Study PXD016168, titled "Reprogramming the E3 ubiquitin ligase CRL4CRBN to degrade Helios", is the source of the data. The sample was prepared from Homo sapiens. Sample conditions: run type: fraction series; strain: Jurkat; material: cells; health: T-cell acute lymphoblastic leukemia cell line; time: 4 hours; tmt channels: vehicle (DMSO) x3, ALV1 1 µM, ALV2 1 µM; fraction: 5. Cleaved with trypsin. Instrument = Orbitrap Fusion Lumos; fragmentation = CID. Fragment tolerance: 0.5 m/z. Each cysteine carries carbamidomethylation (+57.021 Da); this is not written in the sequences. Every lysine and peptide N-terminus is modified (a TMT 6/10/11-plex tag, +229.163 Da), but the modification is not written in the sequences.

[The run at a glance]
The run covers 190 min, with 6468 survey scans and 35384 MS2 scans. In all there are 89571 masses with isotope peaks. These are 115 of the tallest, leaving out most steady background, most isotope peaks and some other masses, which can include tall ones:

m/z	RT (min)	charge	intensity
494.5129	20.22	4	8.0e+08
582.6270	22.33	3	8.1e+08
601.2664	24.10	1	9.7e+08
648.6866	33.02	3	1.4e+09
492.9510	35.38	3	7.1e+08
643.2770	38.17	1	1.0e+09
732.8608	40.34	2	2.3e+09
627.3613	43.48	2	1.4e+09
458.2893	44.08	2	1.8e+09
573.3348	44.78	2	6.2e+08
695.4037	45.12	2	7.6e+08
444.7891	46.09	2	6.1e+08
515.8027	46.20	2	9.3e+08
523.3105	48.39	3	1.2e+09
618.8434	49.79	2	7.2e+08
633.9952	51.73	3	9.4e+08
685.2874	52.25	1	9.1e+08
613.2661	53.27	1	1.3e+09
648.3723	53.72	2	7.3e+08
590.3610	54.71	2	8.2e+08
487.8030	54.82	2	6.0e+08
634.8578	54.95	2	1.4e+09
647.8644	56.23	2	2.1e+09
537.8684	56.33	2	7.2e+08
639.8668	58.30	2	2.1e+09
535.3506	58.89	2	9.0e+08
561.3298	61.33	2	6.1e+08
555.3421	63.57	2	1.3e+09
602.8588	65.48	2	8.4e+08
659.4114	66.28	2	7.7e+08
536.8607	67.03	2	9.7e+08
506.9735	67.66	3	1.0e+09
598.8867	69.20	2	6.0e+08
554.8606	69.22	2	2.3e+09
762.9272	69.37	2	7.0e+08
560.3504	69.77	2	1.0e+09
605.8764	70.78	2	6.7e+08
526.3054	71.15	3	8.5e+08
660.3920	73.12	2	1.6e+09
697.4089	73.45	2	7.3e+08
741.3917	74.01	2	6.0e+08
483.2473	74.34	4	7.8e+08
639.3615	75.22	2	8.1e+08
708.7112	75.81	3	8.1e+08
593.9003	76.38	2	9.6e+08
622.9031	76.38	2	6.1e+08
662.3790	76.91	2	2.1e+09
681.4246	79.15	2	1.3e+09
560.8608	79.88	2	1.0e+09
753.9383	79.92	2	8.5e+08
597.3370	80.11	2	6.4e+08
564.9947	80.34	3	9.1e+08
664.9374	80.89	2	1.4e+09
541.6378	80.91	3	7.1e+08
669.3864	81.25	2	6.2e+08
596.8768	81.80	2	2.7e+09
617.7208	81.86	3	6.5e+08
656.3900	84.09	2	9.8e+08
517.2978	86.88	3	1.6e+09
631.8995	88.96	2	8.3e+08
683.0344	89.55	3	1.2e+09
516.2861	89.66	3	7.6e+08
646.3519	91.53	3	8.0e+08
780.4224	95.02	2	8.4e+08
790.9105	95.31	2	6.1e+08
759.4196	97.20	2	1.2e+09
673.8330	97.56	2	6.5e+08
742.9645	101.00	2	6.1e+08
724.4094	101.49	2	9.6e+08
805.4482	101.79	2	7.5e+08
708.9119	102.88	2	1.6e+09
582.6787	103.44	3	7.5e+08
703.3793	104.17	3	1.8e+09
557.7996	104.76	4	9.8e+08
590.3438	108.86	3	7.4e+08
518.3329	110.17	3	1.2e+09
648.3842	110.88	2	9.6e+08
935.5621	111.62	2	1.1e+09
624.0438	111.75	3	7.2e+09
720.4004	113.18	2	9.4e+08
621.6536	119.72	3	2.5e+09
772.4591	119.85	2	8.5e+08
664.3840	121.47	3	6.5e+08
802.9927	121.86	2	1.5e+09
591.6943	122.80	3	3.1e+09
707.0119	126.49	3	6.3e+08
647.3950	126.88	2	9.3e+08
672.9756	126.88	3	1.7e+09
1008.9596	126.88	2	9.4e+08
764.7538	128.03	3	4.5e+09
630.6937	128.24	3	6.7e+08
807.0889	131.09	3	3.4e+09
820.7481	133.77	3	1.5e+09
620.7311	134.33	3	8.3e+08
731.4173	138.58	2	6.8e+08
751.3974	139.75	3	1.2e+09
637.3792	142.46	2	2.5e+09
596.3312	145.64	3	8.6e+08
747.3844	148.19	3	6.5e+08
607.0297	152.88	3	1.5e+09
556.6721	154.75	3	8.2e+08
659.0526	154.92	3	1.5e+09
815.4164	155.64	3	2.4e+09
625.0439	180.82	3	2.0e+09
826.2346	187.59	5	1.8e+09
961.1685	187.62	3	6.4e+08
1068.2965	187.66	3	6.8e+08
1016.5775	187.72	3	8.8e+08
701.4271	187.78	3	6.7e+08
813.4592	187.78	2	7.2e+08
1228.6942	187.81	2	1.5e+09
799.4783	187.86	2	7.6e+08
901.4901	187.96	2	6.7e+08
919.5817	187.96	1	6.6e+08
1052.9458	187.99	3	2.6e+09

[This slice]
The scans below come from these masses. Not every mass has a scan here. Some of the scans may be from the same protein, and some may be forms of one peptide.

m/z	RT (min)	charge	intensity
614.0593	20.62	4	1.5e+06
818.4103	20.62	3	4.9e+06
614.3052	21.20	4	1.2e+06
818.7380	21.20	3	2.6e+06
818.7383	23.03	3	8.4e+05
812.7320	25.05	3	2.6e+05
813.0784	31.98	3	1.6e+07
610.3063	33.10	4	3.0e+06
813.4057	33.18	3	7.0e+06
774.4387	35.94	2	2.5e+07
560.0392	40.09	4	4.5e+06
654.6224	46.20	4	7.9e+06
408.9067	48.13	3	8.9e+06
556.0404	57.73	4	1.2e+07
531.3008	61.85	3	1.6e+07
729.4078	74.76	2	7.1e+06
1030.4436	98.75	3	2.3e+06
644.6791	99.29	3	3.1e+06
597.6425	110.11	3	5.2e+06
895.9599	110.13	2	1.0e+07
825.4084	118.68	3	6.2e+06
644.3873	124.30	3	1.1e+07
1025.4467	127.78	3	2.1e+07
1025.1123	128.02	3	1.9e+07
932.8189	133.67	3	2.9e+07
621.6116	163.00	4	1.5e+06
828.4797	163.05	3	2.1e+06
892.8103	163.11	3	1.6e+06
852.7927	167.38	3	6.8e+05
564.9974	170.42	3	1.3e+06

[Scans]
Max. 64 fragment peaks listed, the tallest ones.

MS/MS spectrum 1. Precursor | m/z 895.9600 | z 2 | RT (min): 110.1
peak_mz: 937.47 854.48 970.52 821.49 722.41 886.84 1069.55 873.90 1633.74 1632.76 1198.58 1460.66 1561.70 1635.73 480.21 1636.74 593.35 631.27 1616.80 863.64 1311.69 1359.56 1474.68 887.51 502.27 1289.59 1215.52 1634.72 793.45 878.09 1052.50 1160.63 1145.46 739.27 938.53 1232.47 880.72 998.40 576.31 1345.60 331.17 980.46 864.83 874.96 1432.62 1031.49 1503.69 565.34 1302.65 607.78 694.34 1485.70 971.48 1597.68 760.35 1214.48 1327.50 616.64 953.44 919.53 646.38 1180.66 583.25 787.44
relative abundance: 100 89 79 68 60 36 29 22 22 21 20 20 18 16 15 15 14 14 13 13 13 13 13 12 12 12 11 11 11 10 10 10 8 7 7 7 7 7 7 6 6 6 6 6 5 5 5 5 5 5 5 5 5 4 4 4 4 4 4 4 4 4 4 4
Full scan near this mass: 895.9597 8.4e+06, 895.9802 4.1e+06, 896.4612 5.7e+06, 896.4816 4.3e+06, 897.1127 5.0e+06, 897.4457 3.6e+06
Peaks accounted for: {"b1": 331.17, "b4": 576.31, "y6": 646.38, "b5": 739.27, "y7": 793.45, "b6": 854.48, "precursor-18^2": 886.84, "y9-18": 919.53, "y9": 937.47, "y9 13C": 938.53, "b8-18": 980.46, "b8": 998.40, "y10": 1052.50, "b9": 1145.46, "y11-17": 1198.58, "b10-18": 1214.48, "y11": 1215.52, "b10": 1232.47, "y12": 1302.65, "b11-18": 1327.50, "b11": 1345.60, "y13": 1359.56, "b12": 1432.62, "y14": 1460.66, "b13-18": 1485.70, "b13": 1503.69, "b14": 1616.80}
Proposed peptide: TTGSYDGSFSLSALR
Est. probability: 0.99
Protein: ATR-interacting protein (ATRIP, Q8WXE1)

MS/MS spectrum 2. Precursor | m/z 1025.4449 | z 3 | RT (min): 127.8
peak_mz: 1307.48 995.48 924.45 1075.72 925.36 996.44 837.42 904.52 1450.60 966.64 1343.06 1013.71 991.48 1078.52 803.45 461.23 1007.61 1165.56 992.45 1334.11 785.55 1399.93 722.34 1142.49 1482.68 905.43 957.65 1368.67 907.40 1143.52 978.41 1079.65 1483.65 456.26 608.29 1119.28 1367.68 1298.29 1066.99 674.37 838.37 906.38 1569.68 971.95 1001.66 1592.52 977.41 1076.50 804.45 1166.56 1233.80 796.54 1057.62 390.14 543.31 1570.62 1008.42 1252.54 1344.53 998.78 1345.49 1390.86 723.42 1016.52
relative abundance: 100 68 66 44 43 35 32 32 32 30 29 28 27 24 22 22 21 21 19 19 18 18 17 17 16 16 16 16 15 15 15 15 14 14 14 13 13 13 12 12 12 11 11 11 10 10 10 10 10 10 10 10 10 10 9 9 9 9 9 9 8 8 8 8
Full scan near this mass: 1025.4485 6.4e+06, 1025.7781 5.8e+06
Peaks accounted for: {"y3": 390.14, "b2": 456.26, "y4": 461.23, "b3": 543.31, "y5": 608.29, "b4": 674.37, "y6": 722.34, "y6 13C": 723.42, "b13^2": 785.55, "y14^2": 796.54, "b5": 803.45, "b5 13C": 804.45, "y7": 837.42, "y7 13C": 838.37, "b6": 904.52, "b6 13C": 905.43, "y8-17": 907.40, "y8": 924.45, "y8 13C": 925.36, "b16^2": 966.64, "y9-18": 977.41, "y9-17": 978.41, "b7": 991.48, "b7 13C": 992.45, "y9": 995.48, "y9 13C": 996.44, "b18^2": 1075.72, "b8": 1078.52, "b8 13C": 1079.65, "b19^2": 1119.28, "y10": 1142.49, "y10 13C": 1143.52, "b9": 1165.56, "b9 13C": 1166.56, "b21^2": 1233.80, "b10": 1252.54, "b22^2": 1307.48, "b23^2": 1343.06, "y12": 1344.53, "y12 13C": 1345.49, "b11": 1367.68, "b25^2": 1450.60, "b12": 1482.68, "b12 13C": 1483.65, "b13": 1569.68, "b13 13C": 1570.62}
Proposed peptide: LISMETSSSSDDSCDSFASDNFANTR picked at isotope +1
Est. probability: 0.80
Also possible: LISMETSSSSDDSCDSFASDN[Deamidated]FANTR (0.20)
Deamidation and a 13C precursor both add about 1 Da.
Protein: Cell division cycle-associated protein 7 (CDCA7, Q9BWT1)

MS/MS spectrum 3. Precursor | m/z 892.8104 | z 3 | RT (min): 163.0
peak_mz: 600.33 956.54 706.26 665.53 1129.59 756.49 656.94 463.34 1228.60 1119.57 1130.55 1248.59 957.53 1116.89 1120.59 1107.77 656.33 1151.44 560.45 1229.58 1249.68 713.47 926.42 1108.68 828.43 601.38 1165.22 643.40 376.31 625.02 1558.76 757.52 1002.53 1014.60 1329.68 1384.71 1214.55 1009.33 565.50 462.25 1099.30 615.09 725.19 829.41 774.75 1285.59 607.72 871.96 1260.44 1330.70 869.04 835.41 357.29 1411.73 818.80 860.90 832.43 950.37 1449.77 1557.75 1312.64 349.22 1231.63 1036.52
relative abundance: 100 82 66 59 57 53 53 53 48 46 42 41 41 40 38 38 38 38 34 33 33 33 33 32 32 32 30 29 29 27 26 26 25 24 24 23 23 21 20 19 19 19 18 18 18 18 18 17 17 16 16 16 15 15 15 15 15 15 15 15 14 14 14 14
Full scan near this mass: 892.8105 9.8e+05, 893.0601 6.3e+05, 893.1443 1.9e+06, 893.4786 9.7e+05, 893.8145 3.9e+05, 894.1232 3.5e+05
Peaks accounted for: {"y4^2": 357.29, "y1": 376.31, "y2": 463.34, "y8^2": 560.45, "b8^2": 565.50, "y3": 600.33, "y3 13C": 601.38, "y9^2": 625.02, "b4": 643.40, "b10-18^2": 656.33, "b10^2": 665.53, "y4": 713.47, "y11^2": 725.19, "b5": 756.49, "b5 13C": 757.52, "y12^2": 774.75, "y5": 828.43, "y5 13C": 829.41, "b13^2": 860.90, "y7": 956.54, "y7 13C": 957.53, "b7": 1014.60, "b18^2": 1107.77, "y8": 1119.57, "y8 13C": 1120.59, "b8": 1129.59, "b8 13C": 1130.55, "b19^2": 1151.44, "b9": 1228.60, "b9 13C": 1229.58, "y9-17": 1231.63, "y9": 1248.59, "y9 13C": 1249.68, "b10-17": 1312.64, "b10": 1329.68, "b10 13C": 1330.70, "b11-17": 1411.73, "b12": 1557.75}
Proposed peptide: LVNSIEEDVTVEYGADIHSK
Est. probability: 0.99
Protein: Lysine-specific demethylase 5C (KDM5C, P41229)

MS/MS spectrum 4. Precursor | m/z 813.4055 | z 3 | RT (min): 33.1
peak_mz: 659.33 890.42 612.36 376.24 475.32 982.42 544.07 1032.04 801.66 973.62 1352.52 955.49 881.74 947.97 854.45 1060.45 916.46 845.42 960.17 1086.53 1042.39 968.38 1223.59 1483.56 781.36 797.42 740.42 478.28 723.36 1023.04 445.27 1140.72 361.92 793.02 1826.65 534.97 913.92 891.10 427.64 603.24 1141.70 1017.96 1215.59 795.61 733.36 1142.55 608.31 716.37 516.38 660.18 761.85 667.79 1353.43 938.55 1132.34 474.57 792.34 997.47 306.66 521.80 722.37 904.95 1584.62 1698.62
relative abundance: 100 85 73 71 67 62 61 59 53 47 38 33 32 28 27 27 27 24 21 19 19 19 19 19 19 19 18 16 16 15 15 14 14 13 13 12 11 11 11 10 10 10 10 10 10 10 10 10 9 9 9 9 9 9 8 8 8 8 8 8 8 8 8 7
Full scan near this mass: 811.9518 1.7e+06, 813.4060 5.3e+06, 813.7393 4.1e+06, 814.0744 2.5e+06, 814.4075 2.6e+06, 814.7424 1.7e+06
Peaks accounted for: {"y3^2": 306.66, "y1": 376.24, "y5^2": 427.64, "b2": 445.27, "y2": 475.32, "y6^2": 478.28, "a3": 516.38, "b9-18^2": 521.80, "y7^2": 544.07, "b10-18^2": 603.24, "y8^2": 608.31, "y3": 612.36, "b4": 659.33, "b4 13C": 660.18, "b11-18^2": 667.79, "b5": 716.37, "y4-18": 722.37, "y4-17": 723.36, "y10^2 or b12-18^2": 733.36, "y4": 740.42, "y11^2": 761.85, "b13^2": 793.02, "y12^2": 797.42, "b6": 845.42, "y5": 854.45, "y14^2": 890.42, "b15-18^2": 904.95, "b15^2": 913.92, "b7": 916.46, "y6-17": 938.55, "y15^2": 947.97, "y6": 955.49, "b16-18^2 or b8": 973.62, "b16^2": 982.42, "y16^2": 997.47, "b17-18^2": 1023.04, "b17^2": 1032.04, "b9": 1060.45, "y7": 1086.53, "y8": 1215.59, "b10": 1223.59, "b11": 1352.52, "b11 13C": 1353.43, "b12": 1483.56, "b13": 1584.62, "b14": 1698.62, "b15": 1826.65}
Proposed peptide: SQVN[Deamidated]GEAGSYEMTNQHVK
Est. probability: 0.99
Protein: CTD small phosphatase-like protein 2 (CTDSPL2, Q05D32)

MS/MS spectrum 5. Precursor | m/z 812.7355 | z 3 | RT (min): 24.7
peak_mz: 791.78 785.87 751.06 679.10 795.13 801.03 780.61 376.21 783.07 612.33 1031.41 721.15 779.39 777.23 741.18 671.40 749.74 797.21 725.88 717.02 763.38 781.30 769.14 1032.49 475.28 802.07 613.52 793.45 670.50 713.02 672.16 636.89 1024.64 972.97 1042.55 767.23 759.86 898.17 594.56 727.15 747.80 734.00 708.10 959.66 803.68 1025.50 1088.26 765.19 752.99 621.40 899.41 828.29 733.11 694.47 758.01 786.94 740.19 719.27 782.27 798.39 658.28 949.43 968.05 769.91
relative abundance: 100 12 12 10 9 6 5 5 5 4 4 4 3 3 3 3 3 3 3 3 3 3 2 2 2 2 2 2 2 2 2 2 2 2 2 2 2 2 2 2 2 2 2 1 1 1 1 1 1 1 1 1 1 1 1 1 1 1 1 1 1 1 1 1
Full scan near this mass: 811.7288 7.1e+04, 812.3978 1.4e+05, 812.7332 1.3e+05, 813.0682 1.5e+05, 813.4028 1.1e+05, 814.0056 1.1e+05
Peaks accounted for: {"y1": 376.21, "y3": 612.33, "y3 13C": 613.52, "b13^2": 791.78}
Proposed peptide: SQVN[Ammonia-loss]GEAGSYEM[Oxidation]TNQHVK
Est. probability: 0.20
Also possible: SQVNGEAGSYEM[Oxidation]TN[Ammonia-loss]QHVK (0.05)
The fragments leave the site open.
Protein: CTD small phosphatase-like protein 2 (CTDSPL2, Q05D32), if the peptide is right

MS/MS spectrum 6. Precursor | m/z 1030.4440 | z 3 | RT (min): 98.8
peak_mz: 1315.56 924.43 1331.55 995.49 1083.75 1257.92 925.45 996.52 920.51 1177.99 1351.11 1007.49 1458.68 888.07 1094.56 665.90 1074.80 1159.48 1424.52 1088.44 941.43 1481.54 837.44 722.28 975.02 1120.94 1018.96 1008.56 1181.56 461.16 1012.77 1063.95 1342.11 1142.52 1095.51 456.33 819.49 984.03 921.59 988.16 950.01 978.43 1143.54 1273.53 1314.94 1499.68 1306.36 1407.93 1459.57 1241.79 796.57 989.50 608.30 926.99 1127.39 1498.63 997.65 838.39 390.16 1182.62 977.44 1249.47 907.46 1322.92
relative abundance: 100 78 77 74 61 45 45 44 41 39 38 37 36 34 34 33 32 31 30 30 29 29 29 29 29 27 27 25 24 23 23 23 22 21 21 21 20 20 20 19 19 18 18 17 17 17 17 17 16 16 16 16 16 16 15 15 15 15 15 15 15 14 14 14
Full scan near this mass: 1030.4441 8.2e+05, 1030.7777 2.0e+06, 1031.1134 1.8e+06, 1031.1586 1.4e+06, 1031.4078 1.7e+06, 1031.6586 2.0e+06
Peaks accounted for: {"y3": 390.16, "b2": 456.33, "y4": 461.16, "y5": 608.30, "y6": 722.28, "y14^2": 796.57, "b5": 819.49, "y7": 837.44, "y7 13C": 838.39, "b6": 920.51, "b6 13C": 921.59, "y8": 924.43, "y8 13C": 925.45, "y9-18": 977.44, "y9-17": 978.43, "b7-18 or y18-18^2": 989.50, "y9": 995.49, "y9 13C": 996.52, "b7": 1007.49, "b7 13C": 1008.56, "b18^2": 1083.75, "b8": 1094.56, "b8 13C": 1095.51, "y10": 1142.52, "y10 13C": 1143.54, "b9": 1181.56, "b9 13C": 1182.62, "b21^2": 1241.79, "b22^2": 1314.94, "b24^2": 1407.93, "b12": 1498.63, "b12 13C": 1499.68}
Proposed peptide: LISM[Oxidation]ETSSSSDDSCDSFASDNFANTR
Est. probability: 0.99
Protein: Cell division cycle-associated protein 7 (CDCA7, Q9BWT1)

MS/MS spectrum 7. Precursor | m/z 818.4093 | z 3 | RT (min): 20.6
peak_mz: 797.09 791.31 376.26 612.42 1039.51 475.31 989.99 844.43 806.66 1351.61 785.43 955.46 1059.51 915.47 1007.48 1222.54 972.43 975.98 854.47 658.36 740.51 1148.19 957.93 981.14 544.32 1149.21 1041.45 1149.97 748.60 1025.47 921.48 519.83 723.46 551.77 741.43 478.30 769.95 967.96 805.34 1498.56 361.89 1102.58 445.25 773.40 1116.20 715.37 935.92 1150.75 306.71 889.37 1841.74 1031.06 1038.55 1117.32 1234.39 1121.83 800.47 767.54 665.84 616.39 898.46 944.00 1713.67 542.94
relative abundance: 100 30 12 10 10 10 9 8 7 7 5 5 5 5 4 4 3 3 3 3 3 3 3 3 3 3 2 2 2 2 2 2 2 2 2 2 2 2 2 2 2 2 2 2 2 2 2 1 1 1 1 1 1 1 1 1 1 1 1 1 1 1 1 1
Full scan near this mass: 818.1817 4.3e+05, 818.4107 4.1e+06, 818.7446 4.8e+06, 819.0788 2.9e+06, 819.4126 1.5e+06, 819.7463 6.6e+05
Relative to scan 4, this peptide measures about 15.01 Da heavier. Recurring here: scan 4's b2, y1, y2, y3, y4 and y5. Moved by the same mass, divided by the ion's charge: that scan's b15^2 to 921.48, b16^2 to 989.99, b17^2 to 1039.51, y7^2 to 551.77.
Peaks accounted for: {"y1": 376.26, "b2": 445.25, "y2": 475.31, "b3": 544.32, "y7^2": 551.77, "y3": 612.42, "b4": 658.36, "b5": 715.37, "y4-17": 723.46, "y4": 740.51, "b13-18^2": 791.31, "y12-17^2": 797.09, "b6": 844.43, "y5": 854.47, "b7": 915.47, "b15^2": 921.48, "b8": 972.43, "b16-18^2": 981.14, "b16^2": 989.99, "b17^2": 1039.51, "b9-18": 1041.45, "b9": 1059.51, "y7": 1102.58, "b10": 1222.54, "b11": 1351.61}
Proposed peptide: SQVNGEAGSYEM[Oxidation]TNQHVK
Est. probability: 0.99
Protein: CTD small phosphatase-like protein 2 (CTDSPL2, Q05D32)

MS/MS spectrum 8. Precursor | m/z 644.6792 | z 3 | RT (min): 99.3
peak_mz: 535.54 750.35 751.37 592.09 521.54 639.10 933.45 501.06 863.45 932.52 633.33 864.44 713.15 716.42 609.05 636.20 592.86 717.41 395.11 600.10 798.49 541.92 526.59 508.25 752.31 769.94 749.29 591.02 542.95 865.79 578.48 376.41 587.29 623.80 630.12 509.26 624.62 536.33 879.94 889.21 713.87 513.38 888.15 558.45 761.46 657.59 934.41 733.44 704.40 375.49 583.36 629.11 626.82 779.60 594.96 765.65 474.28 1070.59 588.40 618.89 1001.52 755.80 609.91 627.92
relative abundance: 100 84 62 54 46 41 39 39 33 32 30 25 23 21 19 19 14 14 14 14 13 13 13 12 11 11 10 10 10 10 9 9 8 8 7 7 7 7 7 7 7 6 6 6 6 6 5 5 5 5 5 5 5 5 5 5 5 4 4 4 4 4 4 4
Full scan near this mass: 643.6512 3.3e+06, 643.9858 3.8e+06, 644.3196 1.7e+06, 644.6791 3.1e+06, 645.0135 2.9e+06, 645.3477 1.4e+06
Peaks accounted for: {"y3": 395.11, "b2": 474.28, "y8^2": 501.06, "y4": 508.25, "b7^2": 535.54, "y9^2": 558.45, "b3": 587.29, "b8^2": 592.09, "y10^2": 609.05, "y5": 636.20, "b10^2": 713.15, "b4": 716.42, "y6": 750.35, "y7": 863.45, "b6": 932.52}
Proposed peptide: MLLETDHINQIGYR
Est. probability: 0.99
Protein: Mediator of RNA polymerase II transcription subunit 23 (MED23, Q9ULK4)

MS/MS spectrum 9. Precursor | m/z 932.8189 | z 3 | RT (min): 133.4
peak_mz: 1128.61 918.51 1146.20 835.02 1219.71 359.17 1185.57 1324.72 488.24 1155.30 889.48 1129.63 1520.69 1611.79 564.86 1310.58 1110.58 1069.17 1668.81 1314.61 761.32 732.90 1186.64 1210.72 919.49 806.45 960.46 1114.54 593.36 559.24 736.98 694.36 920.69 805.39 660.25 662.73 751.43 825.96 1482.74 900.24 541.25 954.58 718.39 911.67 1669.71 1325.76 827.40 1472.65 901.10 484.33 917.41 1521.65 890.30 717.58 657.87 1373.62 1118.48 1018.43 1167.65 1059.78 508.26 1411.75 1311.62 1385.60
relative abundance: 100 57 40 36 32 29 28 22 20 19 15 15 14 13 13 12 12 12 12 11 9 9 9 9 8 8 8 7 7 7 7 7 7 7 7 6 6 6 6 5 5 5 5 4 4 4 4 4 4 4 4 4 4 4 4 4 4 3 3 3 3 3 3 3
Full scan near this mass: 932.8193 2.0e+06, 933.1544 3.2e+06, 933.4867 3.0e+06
Peaks accounted for: {"y3": 359.17, "y4": 488.24, "y5-18": 541.25, "y5": 559.24, "y11^2 or b8^2": 564.86, "y12^2": 593.36, "y13^2": 657.87, "y6": 660.25, "b4": 718.39, "b12-18^2": 732.90, "y15^2": 736.98, "y7": 761.32, "b5": 805.39, "b13^2": 806.45, "y17^2 or b14^2": 835.02, "y8": 889.48, "y8 13C": 890.30, "b6": 918.51, "b6 13C": 919.49, "b17^2": 954.58, "y9": 960.46, "b18^2": 1018.43, "b19^2": 1069.17, "b8 or y11": 1128.61, "b21-18^2": 1146.20, "b21^2": 1155.30, "y12-18": 1167.65, "y12": 1185.57, "y12 13C": 1186.64, "b22-18^2": 1210.72, "b22^2": 1219.71, "y13": 1314.61, "b10": 1324.72, "b10 13C": 1325.76, "y14": 1385.60, "b11": 1411.75, "y15": 1472.65, "b12": 1482.74, "b13": 1611.79, "y17": 1668.81, "y17 13C": 1669.71}
Proposed peptide: CLSQSLPLPVSAEGPAAQTTAEPSR
Est. probability: 0.99
Protein: PAS domain-containing serine/threonine-protein kinase (PASK, Q96RG2)

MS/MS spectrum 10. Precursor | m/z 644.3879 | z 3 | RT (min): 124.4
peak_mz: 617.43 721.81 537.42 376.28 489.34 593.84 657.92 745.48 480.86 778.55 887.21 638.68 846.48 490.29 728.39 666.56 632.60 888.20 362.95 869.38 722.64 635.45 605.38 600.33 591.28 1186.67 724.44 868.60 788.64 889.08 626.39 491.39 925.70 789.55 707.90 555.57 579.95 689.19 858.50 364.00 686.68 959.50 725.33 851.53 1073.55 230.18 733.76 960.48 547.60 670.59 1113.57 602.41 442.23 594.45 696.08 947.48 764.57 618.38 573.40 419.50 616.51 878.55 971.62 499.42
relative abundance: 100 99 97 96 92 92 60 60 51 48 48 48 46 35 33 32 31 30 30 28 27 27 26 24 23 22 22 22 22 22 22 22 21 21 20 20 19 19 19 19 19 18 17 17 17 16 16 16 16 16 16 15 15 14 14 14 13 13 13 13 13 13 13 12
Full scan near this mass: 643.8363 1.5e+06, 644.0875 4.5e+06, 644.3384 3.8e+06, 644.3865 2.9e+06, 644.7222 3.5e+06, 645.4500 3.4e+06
Peaks accounted for: {"y1": 376.28, "b6^2": 480.86, "y2": 489.34, "y2 13C": 490.29, "b7^2": 537.42, "b8^2": 593.84, "y3-17": 600.33, "a3": 602.41, "y3": 617.43, "y3 13C": 618.38, "precursor-18^3": 638.68, "b9^2": 657.92, "b10^2": 721.81, "y4": 745.48, "b11^2": 778.55, "y5": 858.50, "y6": 971.62, "b7": 1073.55, "b8": 1186.67}
Proposed peptide: RFPNSELLQQLK
Est. probability: 0.99
Protein: Lysine-specific demethylase 5C (KDM5C, P41229)

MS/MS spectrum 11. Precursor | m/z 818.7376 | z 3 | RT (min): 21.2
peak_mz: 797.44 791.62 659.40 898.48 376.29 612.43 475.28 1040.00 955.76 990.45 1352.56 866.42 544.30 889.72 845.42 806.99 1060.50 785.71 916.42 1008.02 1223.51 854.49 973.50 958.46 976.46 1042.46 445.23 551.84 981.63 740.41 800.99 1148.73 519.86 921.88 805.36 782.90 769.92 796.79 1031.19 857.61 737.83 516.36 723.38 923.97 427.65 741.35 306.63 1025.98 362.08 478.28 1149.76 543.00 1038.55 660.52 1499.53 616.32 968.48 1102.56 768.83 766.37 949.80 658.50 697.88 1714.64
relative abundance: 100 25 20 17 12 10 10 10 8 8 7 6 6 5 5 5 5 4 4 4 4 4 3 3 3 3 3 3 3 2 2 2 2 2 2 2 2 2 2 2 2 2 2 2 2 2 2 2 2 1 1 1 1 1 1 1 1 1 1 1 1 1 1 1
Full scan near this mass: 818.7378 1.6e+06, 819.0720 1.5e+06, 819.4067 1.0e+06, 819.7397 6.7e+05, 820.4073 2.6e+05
Against scan 7, this peptide measures about 0.98 Da heavier. Recurring here: scan 7's b16^2, b17^2, y1, y2, y3, y4, y5 and y7^2.
Peaks accounted for: {"y1": 376.29, "b2": 445.23, "y2": 475.28, "b3": 544.30, "y7^2": 551.84, "y3": 612.43, "b4": 659.40, "b4 13C": 660.52, "y4": 740.41, "b13-18^2": 791.62, "b13^2": 800.99, "b6": 845.42, "y5": 854.49, "b7-18 or y14^2": 898.48, "b7": 916.42, "y15^2": 955.76, "b8": 973.50, "b16-18^2": 981.63, "b16^2": 990.45, "b17^2": 1040.00, "b9-18": 1042.46, "b9": 1060.50, "b10": 1223.51, "b11": 1352.56}
Proposed peptide: SQVN[Deamidated]GEAGSYEM[Oxidation]TNQHVK
Est. probability: 0.98
Protein: CTD small phosphatase-like protein 2 (CTDSPL2, Q05D32)

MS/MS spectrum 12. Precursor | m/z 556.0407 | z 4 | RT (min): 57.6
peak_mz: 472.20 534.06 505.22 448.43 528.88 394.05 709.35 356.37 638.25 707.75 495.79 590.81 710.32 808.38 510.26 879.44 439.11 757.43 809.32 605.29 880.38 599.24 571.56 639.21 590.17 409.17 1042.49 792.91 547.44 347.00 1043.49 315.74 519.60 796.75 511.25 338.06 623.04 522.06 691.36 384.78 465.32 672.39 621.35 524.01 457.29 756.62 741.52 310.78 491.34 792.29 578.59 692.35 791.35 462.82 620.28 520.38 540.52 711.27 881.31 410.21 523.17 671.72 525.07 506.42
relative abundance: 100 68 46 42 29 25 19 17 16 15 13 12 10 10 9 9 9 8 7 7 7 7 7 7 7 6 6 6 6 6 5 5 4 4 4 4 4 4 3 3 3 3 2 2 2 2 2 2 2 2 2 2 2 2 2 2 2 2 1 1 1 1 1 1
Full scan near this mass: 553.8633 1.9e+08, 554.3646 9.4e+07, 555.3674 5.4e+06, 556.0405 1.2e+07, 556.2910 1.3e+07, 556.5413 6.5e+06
Peaks accounted for: {"b3^2": 315.74, "y2": 338.06, "b8^3": 394.05, "y3": 409.17, "y3 13C": 410.21, "b9^3": 448.43, "b6^2": 465.32, "b10^3": 472.20, "b11^3": 505.22, "y4": 510.26, "y4 13C": 511.25, "b12^3": 528.88, "b7^2": 534.06, "y5-17": 621.35, "y5": 638.25, "y5 13C": 639.21, "y6-18": 691.36, "y6-18 13C": 692.35, "b10^2": 707.75, "y6": 709.35, "y6 13C": 710.32, "y7": 808.38, "y8": 879.44, "y9": 1042.49}
Proposed peptide: REDMAPHIYAVAQTAYR
Est. probability: 0.99
Protein: Unconventional myosin-XVIIIa (MYO18A, Q92614)

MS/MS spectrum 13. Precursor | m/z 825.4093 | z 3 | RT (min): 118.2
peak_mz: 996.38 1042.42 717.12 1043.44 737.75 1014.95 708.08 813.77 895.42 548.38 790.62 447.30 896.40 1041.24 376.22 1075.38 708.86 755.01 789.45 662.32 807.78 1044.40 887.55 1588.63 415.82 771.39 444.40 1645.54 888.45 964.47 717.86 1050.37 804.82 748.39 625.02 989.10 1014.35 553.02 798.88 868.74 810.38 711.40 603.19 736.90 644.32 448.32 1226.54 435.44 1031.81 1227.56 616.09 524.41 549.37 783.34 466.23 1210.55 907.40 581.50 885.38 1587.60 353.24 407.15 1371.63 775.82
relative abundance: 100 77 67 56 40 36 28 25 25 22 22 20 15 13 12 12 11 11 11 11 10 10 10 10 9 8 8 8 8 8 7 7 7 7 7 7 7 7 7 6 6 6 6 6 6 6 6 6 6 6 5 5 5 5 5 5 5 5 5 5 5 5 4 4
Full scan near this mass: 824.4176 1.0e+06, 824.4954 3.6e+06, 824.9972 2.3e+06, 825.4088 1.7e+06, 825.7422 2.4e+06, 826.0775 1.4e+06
Peaks accounted for: {"y1": 376.22, "y6^2": 415.82, "y7^2": 444.40, "y2": 447.30, "y2 13C": 448.32, "y8^2": 524.41, "y3": 548.38, "y3 13C": 549.37, "y9^2": 553.02, "y10^2": 581.50, "y11^2": 625.02, "y4-18": 644.32, "y4": 662.32, "y13-18^2": 708.08, "y13^2": 717.12, "b4": 748.39, "y14^2": 790.62, "b13-18^2": 813.77, "y7": 887.55, "b5": 895.42, "b5 13C": 896.40, "b17^2": 1014.95, "b18-18^2": 1041.24, "b6": 1042.42, "b6 13C": 1043.44, "b8": 1226.54, "b12": 1587.60}
Proposed peptide: EM[Oxidation]ELFFPSSGGCGPANTAK
Est. probability: 0.99
Protein: Nucleoside diphosphate kinase homolog 7 (NME7, Q9Y5B8)

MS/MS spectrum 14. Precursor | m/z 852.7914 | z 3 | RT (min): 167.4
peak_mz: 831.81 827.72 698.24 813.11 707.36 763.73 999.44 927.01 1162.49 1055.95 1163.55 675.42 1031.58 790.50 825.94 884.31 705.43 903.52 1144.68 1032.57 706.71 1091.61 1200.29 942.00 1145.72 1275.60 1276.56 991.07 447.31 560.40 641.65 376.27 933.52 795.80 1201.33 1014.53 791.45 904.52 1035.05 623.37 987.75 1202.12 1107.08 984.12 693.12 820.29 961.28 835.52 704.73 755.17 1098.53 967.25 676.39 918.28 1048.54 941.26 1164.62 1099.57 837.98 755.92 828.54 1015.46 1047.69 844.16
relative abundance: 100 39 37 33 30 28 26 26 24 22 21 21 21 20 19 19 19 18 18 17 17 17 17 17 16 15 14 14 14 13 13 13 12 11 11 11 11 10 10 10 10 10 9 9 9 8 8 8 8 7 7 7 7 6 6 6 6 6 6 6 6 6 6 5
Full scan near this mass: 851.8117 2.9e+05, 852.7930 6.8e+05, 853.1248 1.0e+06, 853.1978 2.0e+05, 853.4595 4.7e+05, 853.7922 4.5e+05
Peaks accounted for: {"y1": 376.27, "y2": 447.31, "y3": 560.40, "y9^2": 641.65, "y4": 675.42, "b4": 676.39, "y10^2": 698.24, "b10^2": 706.71, "y11^2": 755.92, "b11^2": 763.73, "y5": 790.50, "y5 13C": 791.45, "y12^2": 820.29, "b12^2": 827.72, "y6": 903.52, "y6 13C": 904.52, "b15^2": 999.44, "y7-17": 1014.53, "y7-17 13C": 1015.46, "y7": 1031.58, "y8": 1144.68, "y8 13C": 1145.72, "b8": 1162.49, "b8 13C": 1163.55, "b9": 1275.60, "b9 13C": 1276.56}
Proposed peptide: AM[Oxidation]EVEIEDLHLQIDDIAK
Est. probability: 0.99
Protein: Unconventional myosin-XVIIIa (MYO18A, Q92614)

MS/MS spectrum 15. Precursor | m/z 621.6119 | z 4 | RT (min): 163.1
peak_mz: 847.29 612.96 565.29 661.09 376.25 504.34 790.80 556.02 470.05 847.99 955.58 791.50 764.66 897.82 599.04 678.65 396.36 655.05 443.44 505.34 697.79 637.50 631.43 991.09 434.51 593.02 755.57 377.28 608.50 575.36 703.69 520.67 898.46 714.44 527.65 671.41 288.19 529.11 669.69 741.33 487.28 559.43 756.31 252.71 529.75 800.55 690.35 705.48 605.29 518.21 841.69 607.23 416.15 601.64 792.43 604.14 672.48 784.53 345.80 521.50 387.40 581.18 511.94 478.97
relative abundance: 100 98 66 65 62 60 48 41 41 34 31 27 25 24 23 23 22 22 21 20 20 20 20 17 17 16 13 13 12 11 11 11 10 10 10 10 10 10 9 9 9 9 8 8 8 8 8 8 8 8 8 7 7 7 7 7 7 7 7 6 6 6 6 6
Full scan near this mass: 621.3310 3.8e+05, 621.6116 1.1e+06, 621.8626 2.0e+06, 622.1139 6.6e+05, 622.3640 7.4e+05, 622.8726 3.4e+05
Peaks accounted for: {"y2^2": 252.71, "y3^2": 288.19, "y4^2": 345.80, "y1": 376.25, "y1 13C": 377.28, "y5^2": 396.36, "y2-17": 487.28, "y2": 504.34, "y2 13C": 505.34, "b10-18^2": 556.02, "b10^2": 565.29, "y3": 575.36, "y15^3": 605.29, "b5": 671.41, "y10^2": 678.65, "y4": 690.35, "b13^2": 741.33, "y12^2": 764.66, "b6": 784.53, "b14^2": 790.80, "y5": 791.50, "y5 13C": 792.43, "y14-18^2": 841.69, "b15^2": 847.29, "b16^2": 897.82}
Proposed peptide: ASLIGLTATATNHVLTDAQK
Est. probability: 0.99
Protein: ATP-dependent DNA helicase Q1 (RECQL, P46063)

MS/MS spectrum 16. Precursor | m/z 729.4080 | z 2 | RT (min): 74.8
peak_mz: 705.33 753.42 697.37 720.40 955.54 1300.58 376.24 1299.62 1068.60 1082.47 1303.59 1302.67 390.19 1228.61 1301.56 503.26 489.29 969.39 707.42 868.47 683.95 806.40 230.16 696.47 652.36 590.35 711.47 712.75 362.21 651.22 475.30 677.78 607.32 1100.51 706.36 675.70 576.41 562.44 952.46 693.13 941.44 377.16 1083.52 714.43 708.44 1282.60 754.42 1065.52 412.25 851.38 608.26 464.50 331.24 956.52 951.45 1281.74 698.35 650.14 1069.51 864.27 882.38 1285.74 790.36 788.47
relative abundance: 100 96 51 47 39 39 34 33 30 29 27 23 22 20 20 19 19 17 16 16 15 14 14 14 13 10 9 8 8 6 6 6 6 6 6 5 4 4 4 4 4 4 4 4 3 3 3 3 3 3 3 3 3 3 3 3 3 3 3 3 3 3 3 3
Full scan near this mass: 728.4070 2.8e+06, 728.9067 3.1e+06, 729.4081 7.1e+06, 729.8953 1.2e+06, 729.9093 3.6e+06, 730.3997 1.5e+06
Peaks accounted for: {"a1": 362.21, "y1": 376.24, "y1 13C": 377.16, "b1": 390.19, "a2": 475.30, "y2": 489.29, "b2": 503.26, "a3": 562.44, "b3": 590.35, "y3": 652.36, "b4": 705.33, "b4 13C": 706.36, "precursor-18^2": 720.40, "y4": 753.42, "y4 13C": 754.42, "b5-18": 788.47, "b5": 806.40, "y5-17": 851.38, "y5": 868.47, "a6": 941.44, "b6-18": 951.45, "y6": 955.54, "y6 13C": 956.52, "b6": 969.39, "b7-17": 1065.52, "y7": 1068.60, "y7 13C": 1069.51, "b7": 1082.47, "b7 13C": 1083.52}
Proposed peptide: CLSDTYLK
Est. probability: 0.99
Protein: Mediator of RNA polymerase II transcription subunit 23 (MED23, Q9ULK4)

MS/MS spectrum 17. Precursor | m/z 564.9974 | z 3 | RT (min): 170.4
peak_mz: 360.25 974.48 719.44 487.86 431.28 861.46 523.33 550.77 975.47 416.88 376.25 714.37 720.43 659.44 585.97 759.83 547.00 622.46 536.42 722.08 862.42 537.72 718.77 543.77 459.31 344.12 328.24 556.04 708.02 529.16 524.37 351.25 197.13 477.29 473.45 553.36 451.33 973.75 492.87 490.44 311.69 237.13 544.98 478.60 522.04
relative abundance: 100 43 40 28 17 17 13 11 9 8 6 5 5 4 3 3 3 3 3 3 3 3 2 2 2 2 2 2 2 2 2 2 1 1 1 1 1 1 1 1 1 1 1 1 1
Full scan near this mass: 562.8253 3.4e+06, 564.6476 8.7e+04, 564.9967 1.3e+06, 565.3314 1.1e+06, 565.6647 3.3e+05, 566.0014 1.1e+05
Peaks accounted for: {"y4^2": 360.25, "y1": 376.25, "y5^2": 416.88, "b6^2": 431.28, "b7^2": 487.86, "y2": 523.33, "y2 13C": 524.37, "b8^2": 536.42, "b9^2": 585.97, "y3": 622.46, "b10^2": 659.44, "b5": 714.37, "y4": 719.44, "y4 13C": 720.43, "b6": 861.46, "b6 13C": 862.42, "b7": 974.48, "b7 13C": 975.47}
Proposed peptide: NALADFLPVM[Oxidation]K
Est. probability: 0.99
Protein: Mediator of RNA polymerase II transcription subunit 23 (MED23, Q9ULK4)

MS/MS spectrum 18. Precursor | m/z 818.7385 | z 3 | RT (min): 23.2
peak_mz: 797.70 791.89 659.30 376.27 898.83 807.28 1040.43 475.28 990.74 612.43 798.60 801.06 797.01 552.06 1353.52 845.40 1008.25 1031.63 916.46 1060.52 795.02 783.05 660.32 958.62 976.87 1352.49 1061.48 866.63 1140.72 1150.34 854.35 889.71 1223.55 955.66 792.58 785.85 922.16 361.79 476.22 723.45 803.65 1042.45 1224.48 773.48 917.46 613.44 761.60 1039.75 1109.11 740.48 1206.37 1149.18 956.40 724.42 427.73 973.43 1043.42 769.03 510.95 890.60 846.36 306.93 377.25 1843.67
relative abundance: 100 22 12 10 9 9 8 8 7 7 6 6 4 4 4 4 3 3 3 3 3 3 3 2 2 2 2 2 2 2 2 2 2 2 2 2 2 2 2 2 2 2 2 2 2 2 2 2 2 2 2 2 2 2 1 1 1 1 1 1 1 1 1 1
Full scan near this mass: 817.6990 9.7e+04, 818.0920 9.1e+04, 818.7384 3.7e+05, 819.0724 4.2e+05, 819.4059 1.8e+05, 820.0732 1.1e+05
Same precursor as scan 11, but 2 min later. The peaks in common include that scan's b11, b13^2, b17^2, y1, y2, y3, y4 and y7^2.
Peaks accounted for: {"y1": 376.27, "y1 13C": 377.25, "y2": 475.28, "y2 13C": 476.22, "y7^2": 552.06, "y3": 612.43, "y3 13C": 613.44, "b4": 659.30, "b4 13C": 660.32, "y4": 740.48, "b13-18^2": 791.89, "b13^2": 801.06, "b6": 845.40, "b6 13C": 846.36, "y14^2": 898.83, "b7": 916.46, "b7 13C": 917.46, "b15^2": 922.16, "y6": 955.66, "b8": 973.43, "b17^2": 1040.43, "b9": 1060.52, "b9 13C": 1061.48, "b10": 1223.55, "b10 13C": 1224.48, "b11": 1352.49}
Proposed peptide: SQVN[Deamidated]GEAGSYEM[Oxidation]TNQHVK
Est. probability: 0.95
Protein: CTD small phosphatase-like protein 2 (CTDSPL2, Q05D32)

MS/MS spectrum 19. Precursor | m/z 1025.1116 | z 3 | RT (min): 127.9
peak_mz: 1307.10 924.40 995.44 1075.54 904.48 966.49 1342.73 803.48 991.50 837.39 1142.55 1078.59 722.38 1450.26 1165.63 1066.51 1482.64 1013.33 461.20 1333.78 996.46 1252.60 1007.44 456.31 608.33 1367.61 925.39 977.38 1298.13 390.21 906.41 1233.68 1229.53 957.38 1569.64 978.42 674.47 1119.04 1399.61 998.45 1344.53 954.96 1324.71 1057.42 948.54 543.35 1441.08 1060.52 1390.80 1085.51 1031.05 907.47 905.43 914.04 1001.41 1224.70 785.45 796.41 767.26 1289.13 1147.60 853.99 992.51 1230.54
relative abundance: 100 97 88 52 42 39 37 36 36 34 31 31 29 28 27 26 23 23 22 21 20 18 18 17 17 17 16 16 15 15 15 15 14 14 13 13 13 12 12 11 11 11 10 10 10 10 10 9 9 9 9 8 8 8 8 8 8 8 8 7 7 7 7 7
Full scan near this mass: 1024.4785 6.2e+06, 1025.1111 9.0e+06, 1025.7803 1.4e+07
Against scan 6, this peptide measures about 16.00 Da lighter. The peaks in common include that scan's y4, y5, y6, y7, y8, y9, y10 and y14^2. Moved by the same mass: that scan's b5 to 803.48, b6 to 904.48, b7 to 991.50, b8 to 1078.59, b9 to 1165.63.
Peaks accounted for: {"y3": 390.21, "b2": 456.31, "y4": 461.20, "b3": 543.35, "y5": 608.33, "b4": 674.47, "y6": 722.38, "y14^2": 796.41, "b5": 803.48, "y7": 837.39, "y15^2": 853.99, "b6": 904.48, "b6 13C": 905.43, "y8-18": 906.41, "y8-18 13C": 907.47, "b15-18^2": 914.04, "y8": 924.40, "y8 13C": 925.39, "y17^2": 954.96, "b16-18^2": 957.38, "b16^2": 966.49, "y9-18": 977.38, "b7": 991.50, "b7 13C": 992.51, "y9": 995.44, "y9 13C": 996.46, "y18^2": 998.45, "b17-18^2": 1031.05, "b8-18": 1060.52, "b18-18^2": 1066.51, "b18^2": 1075.54, "b8": 1078.59, "y20^2": 1085.51, "b19^2": 1119.04, "y10": 1142.55, "b9-18": 1147.60, "b9": 1165.63, "y11": 1229.53, "y11 13C": 1230.54, "b21^2": 1233.68, "b10": 1252.60, "b22-18^2": 1298.13, "b22^2": 1307.10, "b23-18^2": 1333.78, "b23^2": 1342.73, "y12": 1344.53, "b11": 1367.61, "b24-18^2": 1390.80, "b24^2": 1399.61, "b25-18^2": 1441.08, "b25^2": 1450.26, "b12": 1482.64, "b13": 1569.64}
Proposed peptide: LISMETSSSSDDSCDSFASDNFANTR
Est. probability: 0.99
Protein: Cell division cycle-associated protein 7 (CDCA7, Q9BWT1)

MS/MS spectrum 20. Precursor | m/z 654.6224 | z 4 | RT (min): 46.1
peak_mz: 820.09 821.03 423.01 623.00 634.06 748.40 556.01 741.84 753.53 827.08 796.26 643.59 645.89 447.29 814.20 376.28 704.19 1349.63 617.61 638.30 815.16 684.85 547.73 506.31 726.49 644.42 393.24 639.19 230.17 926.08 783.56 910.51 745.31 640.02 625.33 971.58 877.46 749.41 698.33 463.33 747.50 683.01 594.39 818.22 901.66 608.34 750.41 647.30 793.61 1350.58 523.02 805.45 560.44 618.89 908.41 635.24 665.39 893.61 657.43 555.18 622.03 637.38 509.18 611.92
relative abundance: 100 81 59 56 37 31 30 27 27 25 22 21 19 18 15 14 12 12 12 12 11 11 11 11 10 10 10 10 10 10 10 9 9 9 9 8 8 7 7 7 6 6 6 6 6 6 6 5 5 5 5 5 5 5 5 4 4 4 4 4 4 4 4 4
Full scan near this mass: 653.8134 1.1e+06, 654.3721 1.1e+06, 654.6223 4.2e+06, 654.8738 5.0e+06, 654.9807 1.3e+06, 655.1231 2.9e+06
Peaks accounted for: {"y1": 376.28, "b1": 393.24, "y9^3": 423.01, "y2": 447.29, "b2": 506.31, "y8^2": 556.01, "y3": 560.44, "y9^2": 634.06, "y4": 657.43, "y17^3": 704.19, "b4": 748.40, "b4 13C": 749.41, "b11^2": 753.53, "b10": 1349.63, "b10 13C": 1350.58}
Proposed peptide: YIQNPTSNSDRPVTRPLAK
Est. probability: 0.99
Protein: Shugoshin 1 (SGO1, Q5FBB7)

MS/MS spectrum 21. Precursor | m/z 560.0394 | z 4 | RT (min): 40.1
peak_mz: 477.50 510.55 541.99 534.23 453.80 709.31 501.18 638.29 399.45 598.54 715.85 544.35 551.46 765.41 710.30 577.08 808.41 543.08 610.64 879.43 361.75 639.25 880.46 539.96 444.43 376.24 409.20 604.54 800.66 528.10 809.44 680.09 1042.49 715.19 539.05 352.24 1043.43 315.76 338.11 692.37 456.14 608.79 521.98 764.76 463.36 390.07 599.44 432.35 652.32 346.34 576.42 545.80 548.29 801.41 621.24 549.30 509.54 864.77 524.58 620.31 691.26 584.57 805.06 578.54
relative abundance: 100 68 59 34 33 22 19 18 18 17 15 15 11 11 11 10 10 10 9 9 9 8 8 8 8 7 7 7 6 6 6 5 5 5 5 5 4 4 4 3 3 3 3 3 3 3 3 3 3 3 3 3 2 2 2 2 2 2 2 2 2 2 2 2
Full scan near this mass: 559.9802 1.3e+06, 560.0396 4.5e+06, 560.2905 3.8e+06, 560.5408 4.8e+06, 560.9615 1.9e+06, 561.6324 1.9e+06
Compared with scan 12, this peptide measures about 15.99 Da heavier. The peaks in common include scan 12's y2, y3, y5, y6, y7, y8 and y9. Moved by the same mass, divided by the ion's charge: that scan's b7^2 to 541.99, b8^3 to 399.45, b9^3 to 453.80, b10^2 to 715.85, b10^3 to 477.50.
Peaks accounted for: {"y2": 338.11, "b8^3": 399.45, "y3": 409.20, "b9^3": 453.80, "b10^3": 477.50, "b11^3": 510.55, "b12^3": 534.23, "b7^2": 541.99, "b8^2": 598.54, "b14^3": 610.64, "y5-18": 620.31, "y5-17": 621.24, "y5": 638.29, "y5 13C": 639.25, "y6": 709.31, "y6 13C": 710.30, "b10^2": 715.85, "y7": 808.41, "y7 13C": 809.44, "y8": 879.43, "y9": 1042.49}
Proposed peptide: REDM[Oxidation]APHIYAVAQTAYR
Est. probability: 0.99
Protein: Unconventional myosin-XVIIIa (MYO18A, Q92614)

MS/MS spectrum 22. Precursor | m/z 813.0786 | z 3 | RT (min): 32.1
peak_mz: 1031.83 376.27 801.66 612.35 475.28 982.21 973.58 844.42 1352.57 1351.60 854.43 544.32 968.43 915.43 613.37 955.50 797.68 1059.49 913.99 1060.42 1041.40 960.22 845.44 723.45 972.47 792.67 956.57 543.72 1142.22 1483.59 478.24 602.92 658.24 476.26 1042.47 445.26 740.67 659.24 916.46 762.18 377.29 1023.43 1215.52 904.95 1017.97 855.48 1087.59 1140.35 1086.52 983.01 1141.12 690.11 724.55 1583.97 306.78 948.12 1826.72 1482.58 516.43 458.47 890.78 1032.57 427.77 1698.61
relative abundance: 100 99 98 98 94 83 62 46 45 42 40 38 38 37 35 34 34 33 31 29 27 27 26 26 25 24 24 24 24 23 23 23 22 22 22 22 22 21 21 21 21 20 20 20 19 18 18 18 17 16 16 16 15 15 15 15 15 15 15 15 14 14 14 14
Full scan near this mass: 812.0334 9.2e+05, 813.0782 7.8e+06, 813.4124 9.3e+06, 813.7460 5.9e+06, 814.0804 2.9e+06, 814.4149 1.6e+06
Compared with scan 4, this peptide measures about 0.98 Da lighter. The peaks in common include that scan's y6, y6^2, y7, y7^2, y8, y11^2, y12^2 and y14^2.
Peaks accounted for: {"y3^2": 306.78, "y1": 376.27, "y1 13C": 377.29, "y5^2": 427.77, "b2": 445.26, "y2": 475.28, "y2 13C": 476.26, "y6^2": 478.24, "y7^2": 543.72, "b3": 544.32, "b10-18^2": 602.92, "y3": 612.35, "y3 13C": 613.37, "b4": 658.24, "y9^2": 690.11, "y4-17": 723.45, "y4-17 13C": 724.55, "y11^2": 762.18, "b13^2": 792.67, "y12^2": 797.68, "b6": 844.42, "b6 13C": 845.44, "y5": 854.43, "y5 13C": 855.48, "y14^2": 890.78, "b7": 915.43, "b7 13C": 916.46, "y6": 955.50, "y6 13C": 956.57, "b8": 972.47, "b16^2": 982.21, "b17^2": 1031.83, "b9": 1059.49, "y7": 1086.52, "y8": 1215.52, "b11": 1351.60, "b12": 1482.58}
Proposed peptide: SQVNGEAGSYEMTNQHVK
Est. probability: 0.99
Protein: CTD small phosphatase-like protein 2 (CTDSPL2, Q05D32)

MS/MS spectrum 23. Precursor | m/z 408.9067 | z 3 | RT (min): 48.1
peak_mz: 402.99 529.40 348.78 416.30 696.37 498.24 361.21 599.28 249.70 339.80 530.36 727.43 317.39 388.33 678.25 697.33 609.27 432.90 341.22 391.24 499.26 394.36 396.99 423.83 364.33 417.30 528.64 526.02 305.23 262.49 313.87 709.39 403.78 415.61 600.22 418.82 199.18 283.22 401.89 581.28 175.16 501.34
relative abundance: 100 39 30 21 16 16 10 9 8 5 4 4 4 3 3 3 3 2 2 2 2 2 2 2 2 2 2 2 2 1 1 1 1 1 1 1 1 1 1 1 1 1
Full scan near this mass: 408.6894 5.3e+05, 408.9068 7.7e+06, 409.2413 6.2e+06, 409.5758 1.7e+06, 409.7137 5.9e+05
Peaks accounted for: {"y3^2": 249.70, "y5-18^2": 339.80, "y5^2": 348.78, "y2": 361.21, "a2": 388.33, "precursor-18^3": 402.99, "b2": 416.30, "b2 13C": 417.30, "b6^2": 432.90, "y3": 498.24, "y3 13C": 499.26, "b3": 529.40, "b3 13C": 530.36, "y4": 599.28, "y4 13C": 600.22, "y5": 696.37, "y5 13C": 697.33, "b5": 727.43}
Proposed peptide: SVLPTHWR
Est. probability: 0.99
Protein: Runt-related transcription factor 1 (RUNX1, Q01196)

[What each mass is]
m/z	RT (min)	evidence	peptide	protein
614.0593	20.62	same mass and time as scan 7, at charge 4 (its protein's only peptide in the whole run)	SQVNGEAGSYEM[Oxidation]TNQHVK	CTDSPL2 (rests on one peptide)
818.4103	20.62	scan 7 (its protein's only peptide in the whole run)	SQVNGEAGSYEM[Oxidation]TNQHVK	CTDSPL2 (rests on one peptide)
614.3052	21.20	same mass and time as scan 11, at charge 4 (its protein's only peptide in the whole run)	SQVN[Deamidated]GEAGSYEM[Oxidation]TNQHVK	CTDSPL2 (rests on one peptide)
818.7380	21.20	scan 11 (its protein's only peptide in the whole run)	SQVN[Deamidated]GEAGSYEM[Oxidation]TNQHVK	CTDSPL2 (rests on one peptide)
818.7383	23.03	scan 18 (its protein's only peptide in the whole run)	SQVN[Deamidated]GEAGSYEM[Oxidation]TNQHVK	CTDSPL2 (rests on one peptide)
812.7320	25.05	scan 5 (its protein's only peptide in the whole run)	SQVN[Ammonia-loss]GEAGSYEM[Oxidation]TNQHVK (only a guess)	CTDSPL2, if the peptide is right (rests on one peptide)
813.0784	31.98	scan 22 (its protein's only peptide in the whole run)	SQVNGEAGSYEMTNQHVK	CTDSPL2 (rests on one peptide)
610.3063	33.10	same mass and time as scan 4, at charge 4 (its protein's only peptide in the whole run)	SQVN[Deamidated]GEAGSYEMTNQHVK	CTDSPL2 (rests on one peptide)
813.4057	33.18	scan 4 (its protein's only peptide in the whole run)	SQVN[Deamidated]GEAGSYEMTNQHVK	CTDSPL2 (rests on one peptide)
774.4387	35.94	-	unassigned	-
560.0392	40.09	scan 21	REDM[Oxidation]APHIYAVAQTAYR	MYO18A
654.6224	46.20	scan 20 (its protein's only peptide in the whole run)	YIQNPTSNSDRPVTRPLAK	SGO1 (rests on one peptide)
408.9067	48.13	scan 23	SVLPTHWR	RUNX1
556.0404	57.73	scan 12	REDMAPHIYAVAQTAYR	MYO18A
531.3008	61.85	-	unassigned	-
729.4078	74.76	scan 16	CLSDTYLK	MED23
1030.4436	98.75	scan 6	LISM[Oxidation]ETSSSSDDSCDSFASDNFANTR	CDCA7
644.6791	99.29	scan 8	MLLETDHINQIGYR	MED23
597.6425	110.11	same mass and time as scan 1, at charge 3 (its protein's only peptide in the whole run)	TTGSYDGSFSLSALR	ATRIP (rests on one peptide)
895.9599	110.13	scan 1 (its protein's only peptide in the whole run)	TTGSYDGSFSLSALR	ATRIP (rests on one peptide)
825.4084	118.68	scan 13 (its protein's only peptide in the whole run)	EM[Oxidation]ELFFPSSGGCGPANTAK	NME7 (rests on one peptide)
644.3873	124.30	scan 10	RFPNSELLQQLK	KDM5C
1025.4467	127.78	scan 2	LISMETSSSSDDSCDSFASDNFANTR picked at isotope +1 (uncertain)	CDCA7
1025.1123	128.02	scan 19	LISMETSSSSDDSCDSFASDNFANTR	CDCA7
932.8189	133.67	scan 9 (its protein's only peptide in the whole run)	CLSQSLPLPVSAEGPAAQTTAEPSR	PASK (rests on one peptide)
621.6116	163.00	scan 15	ASLIGLTATATNHVLTDAQK	RECQL
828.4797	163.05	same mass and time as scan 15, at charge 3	ASLIGLTATATNHVLTDAQK	RECQL
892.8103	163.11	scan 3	LVNSIEEDVTVEYGADIHSK	KDM5C
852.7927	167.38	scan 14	AM[Oxidation]EVEIEDLHLQIDDIAK	MYO18A
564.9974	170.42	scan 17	NALADFLPVM[Oxidation]K	MED23

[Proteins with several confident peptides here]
- Scans 3 and 10: 2 peptides of Lysine-specific demethylase 5C (KDM5C, P41229). These scans cover residues 428-447 and 805-816 of its 1560 residues.
- Scans 8, 16 and 17: 3 peptides of Mediator of RNA polymerase II transcription subunit 23 (MED23, Q9ULK4). These scans cover residues 387-397, 796-809 and 1043-1050 of its 1368 residues.
- Scans 12, 14 and 21: 2 peptides of Unconventional myosin-XVIIIa (MYO18A, Q92614). These scans cover residues 467-483 and 1708-1725 of its 2054 residues.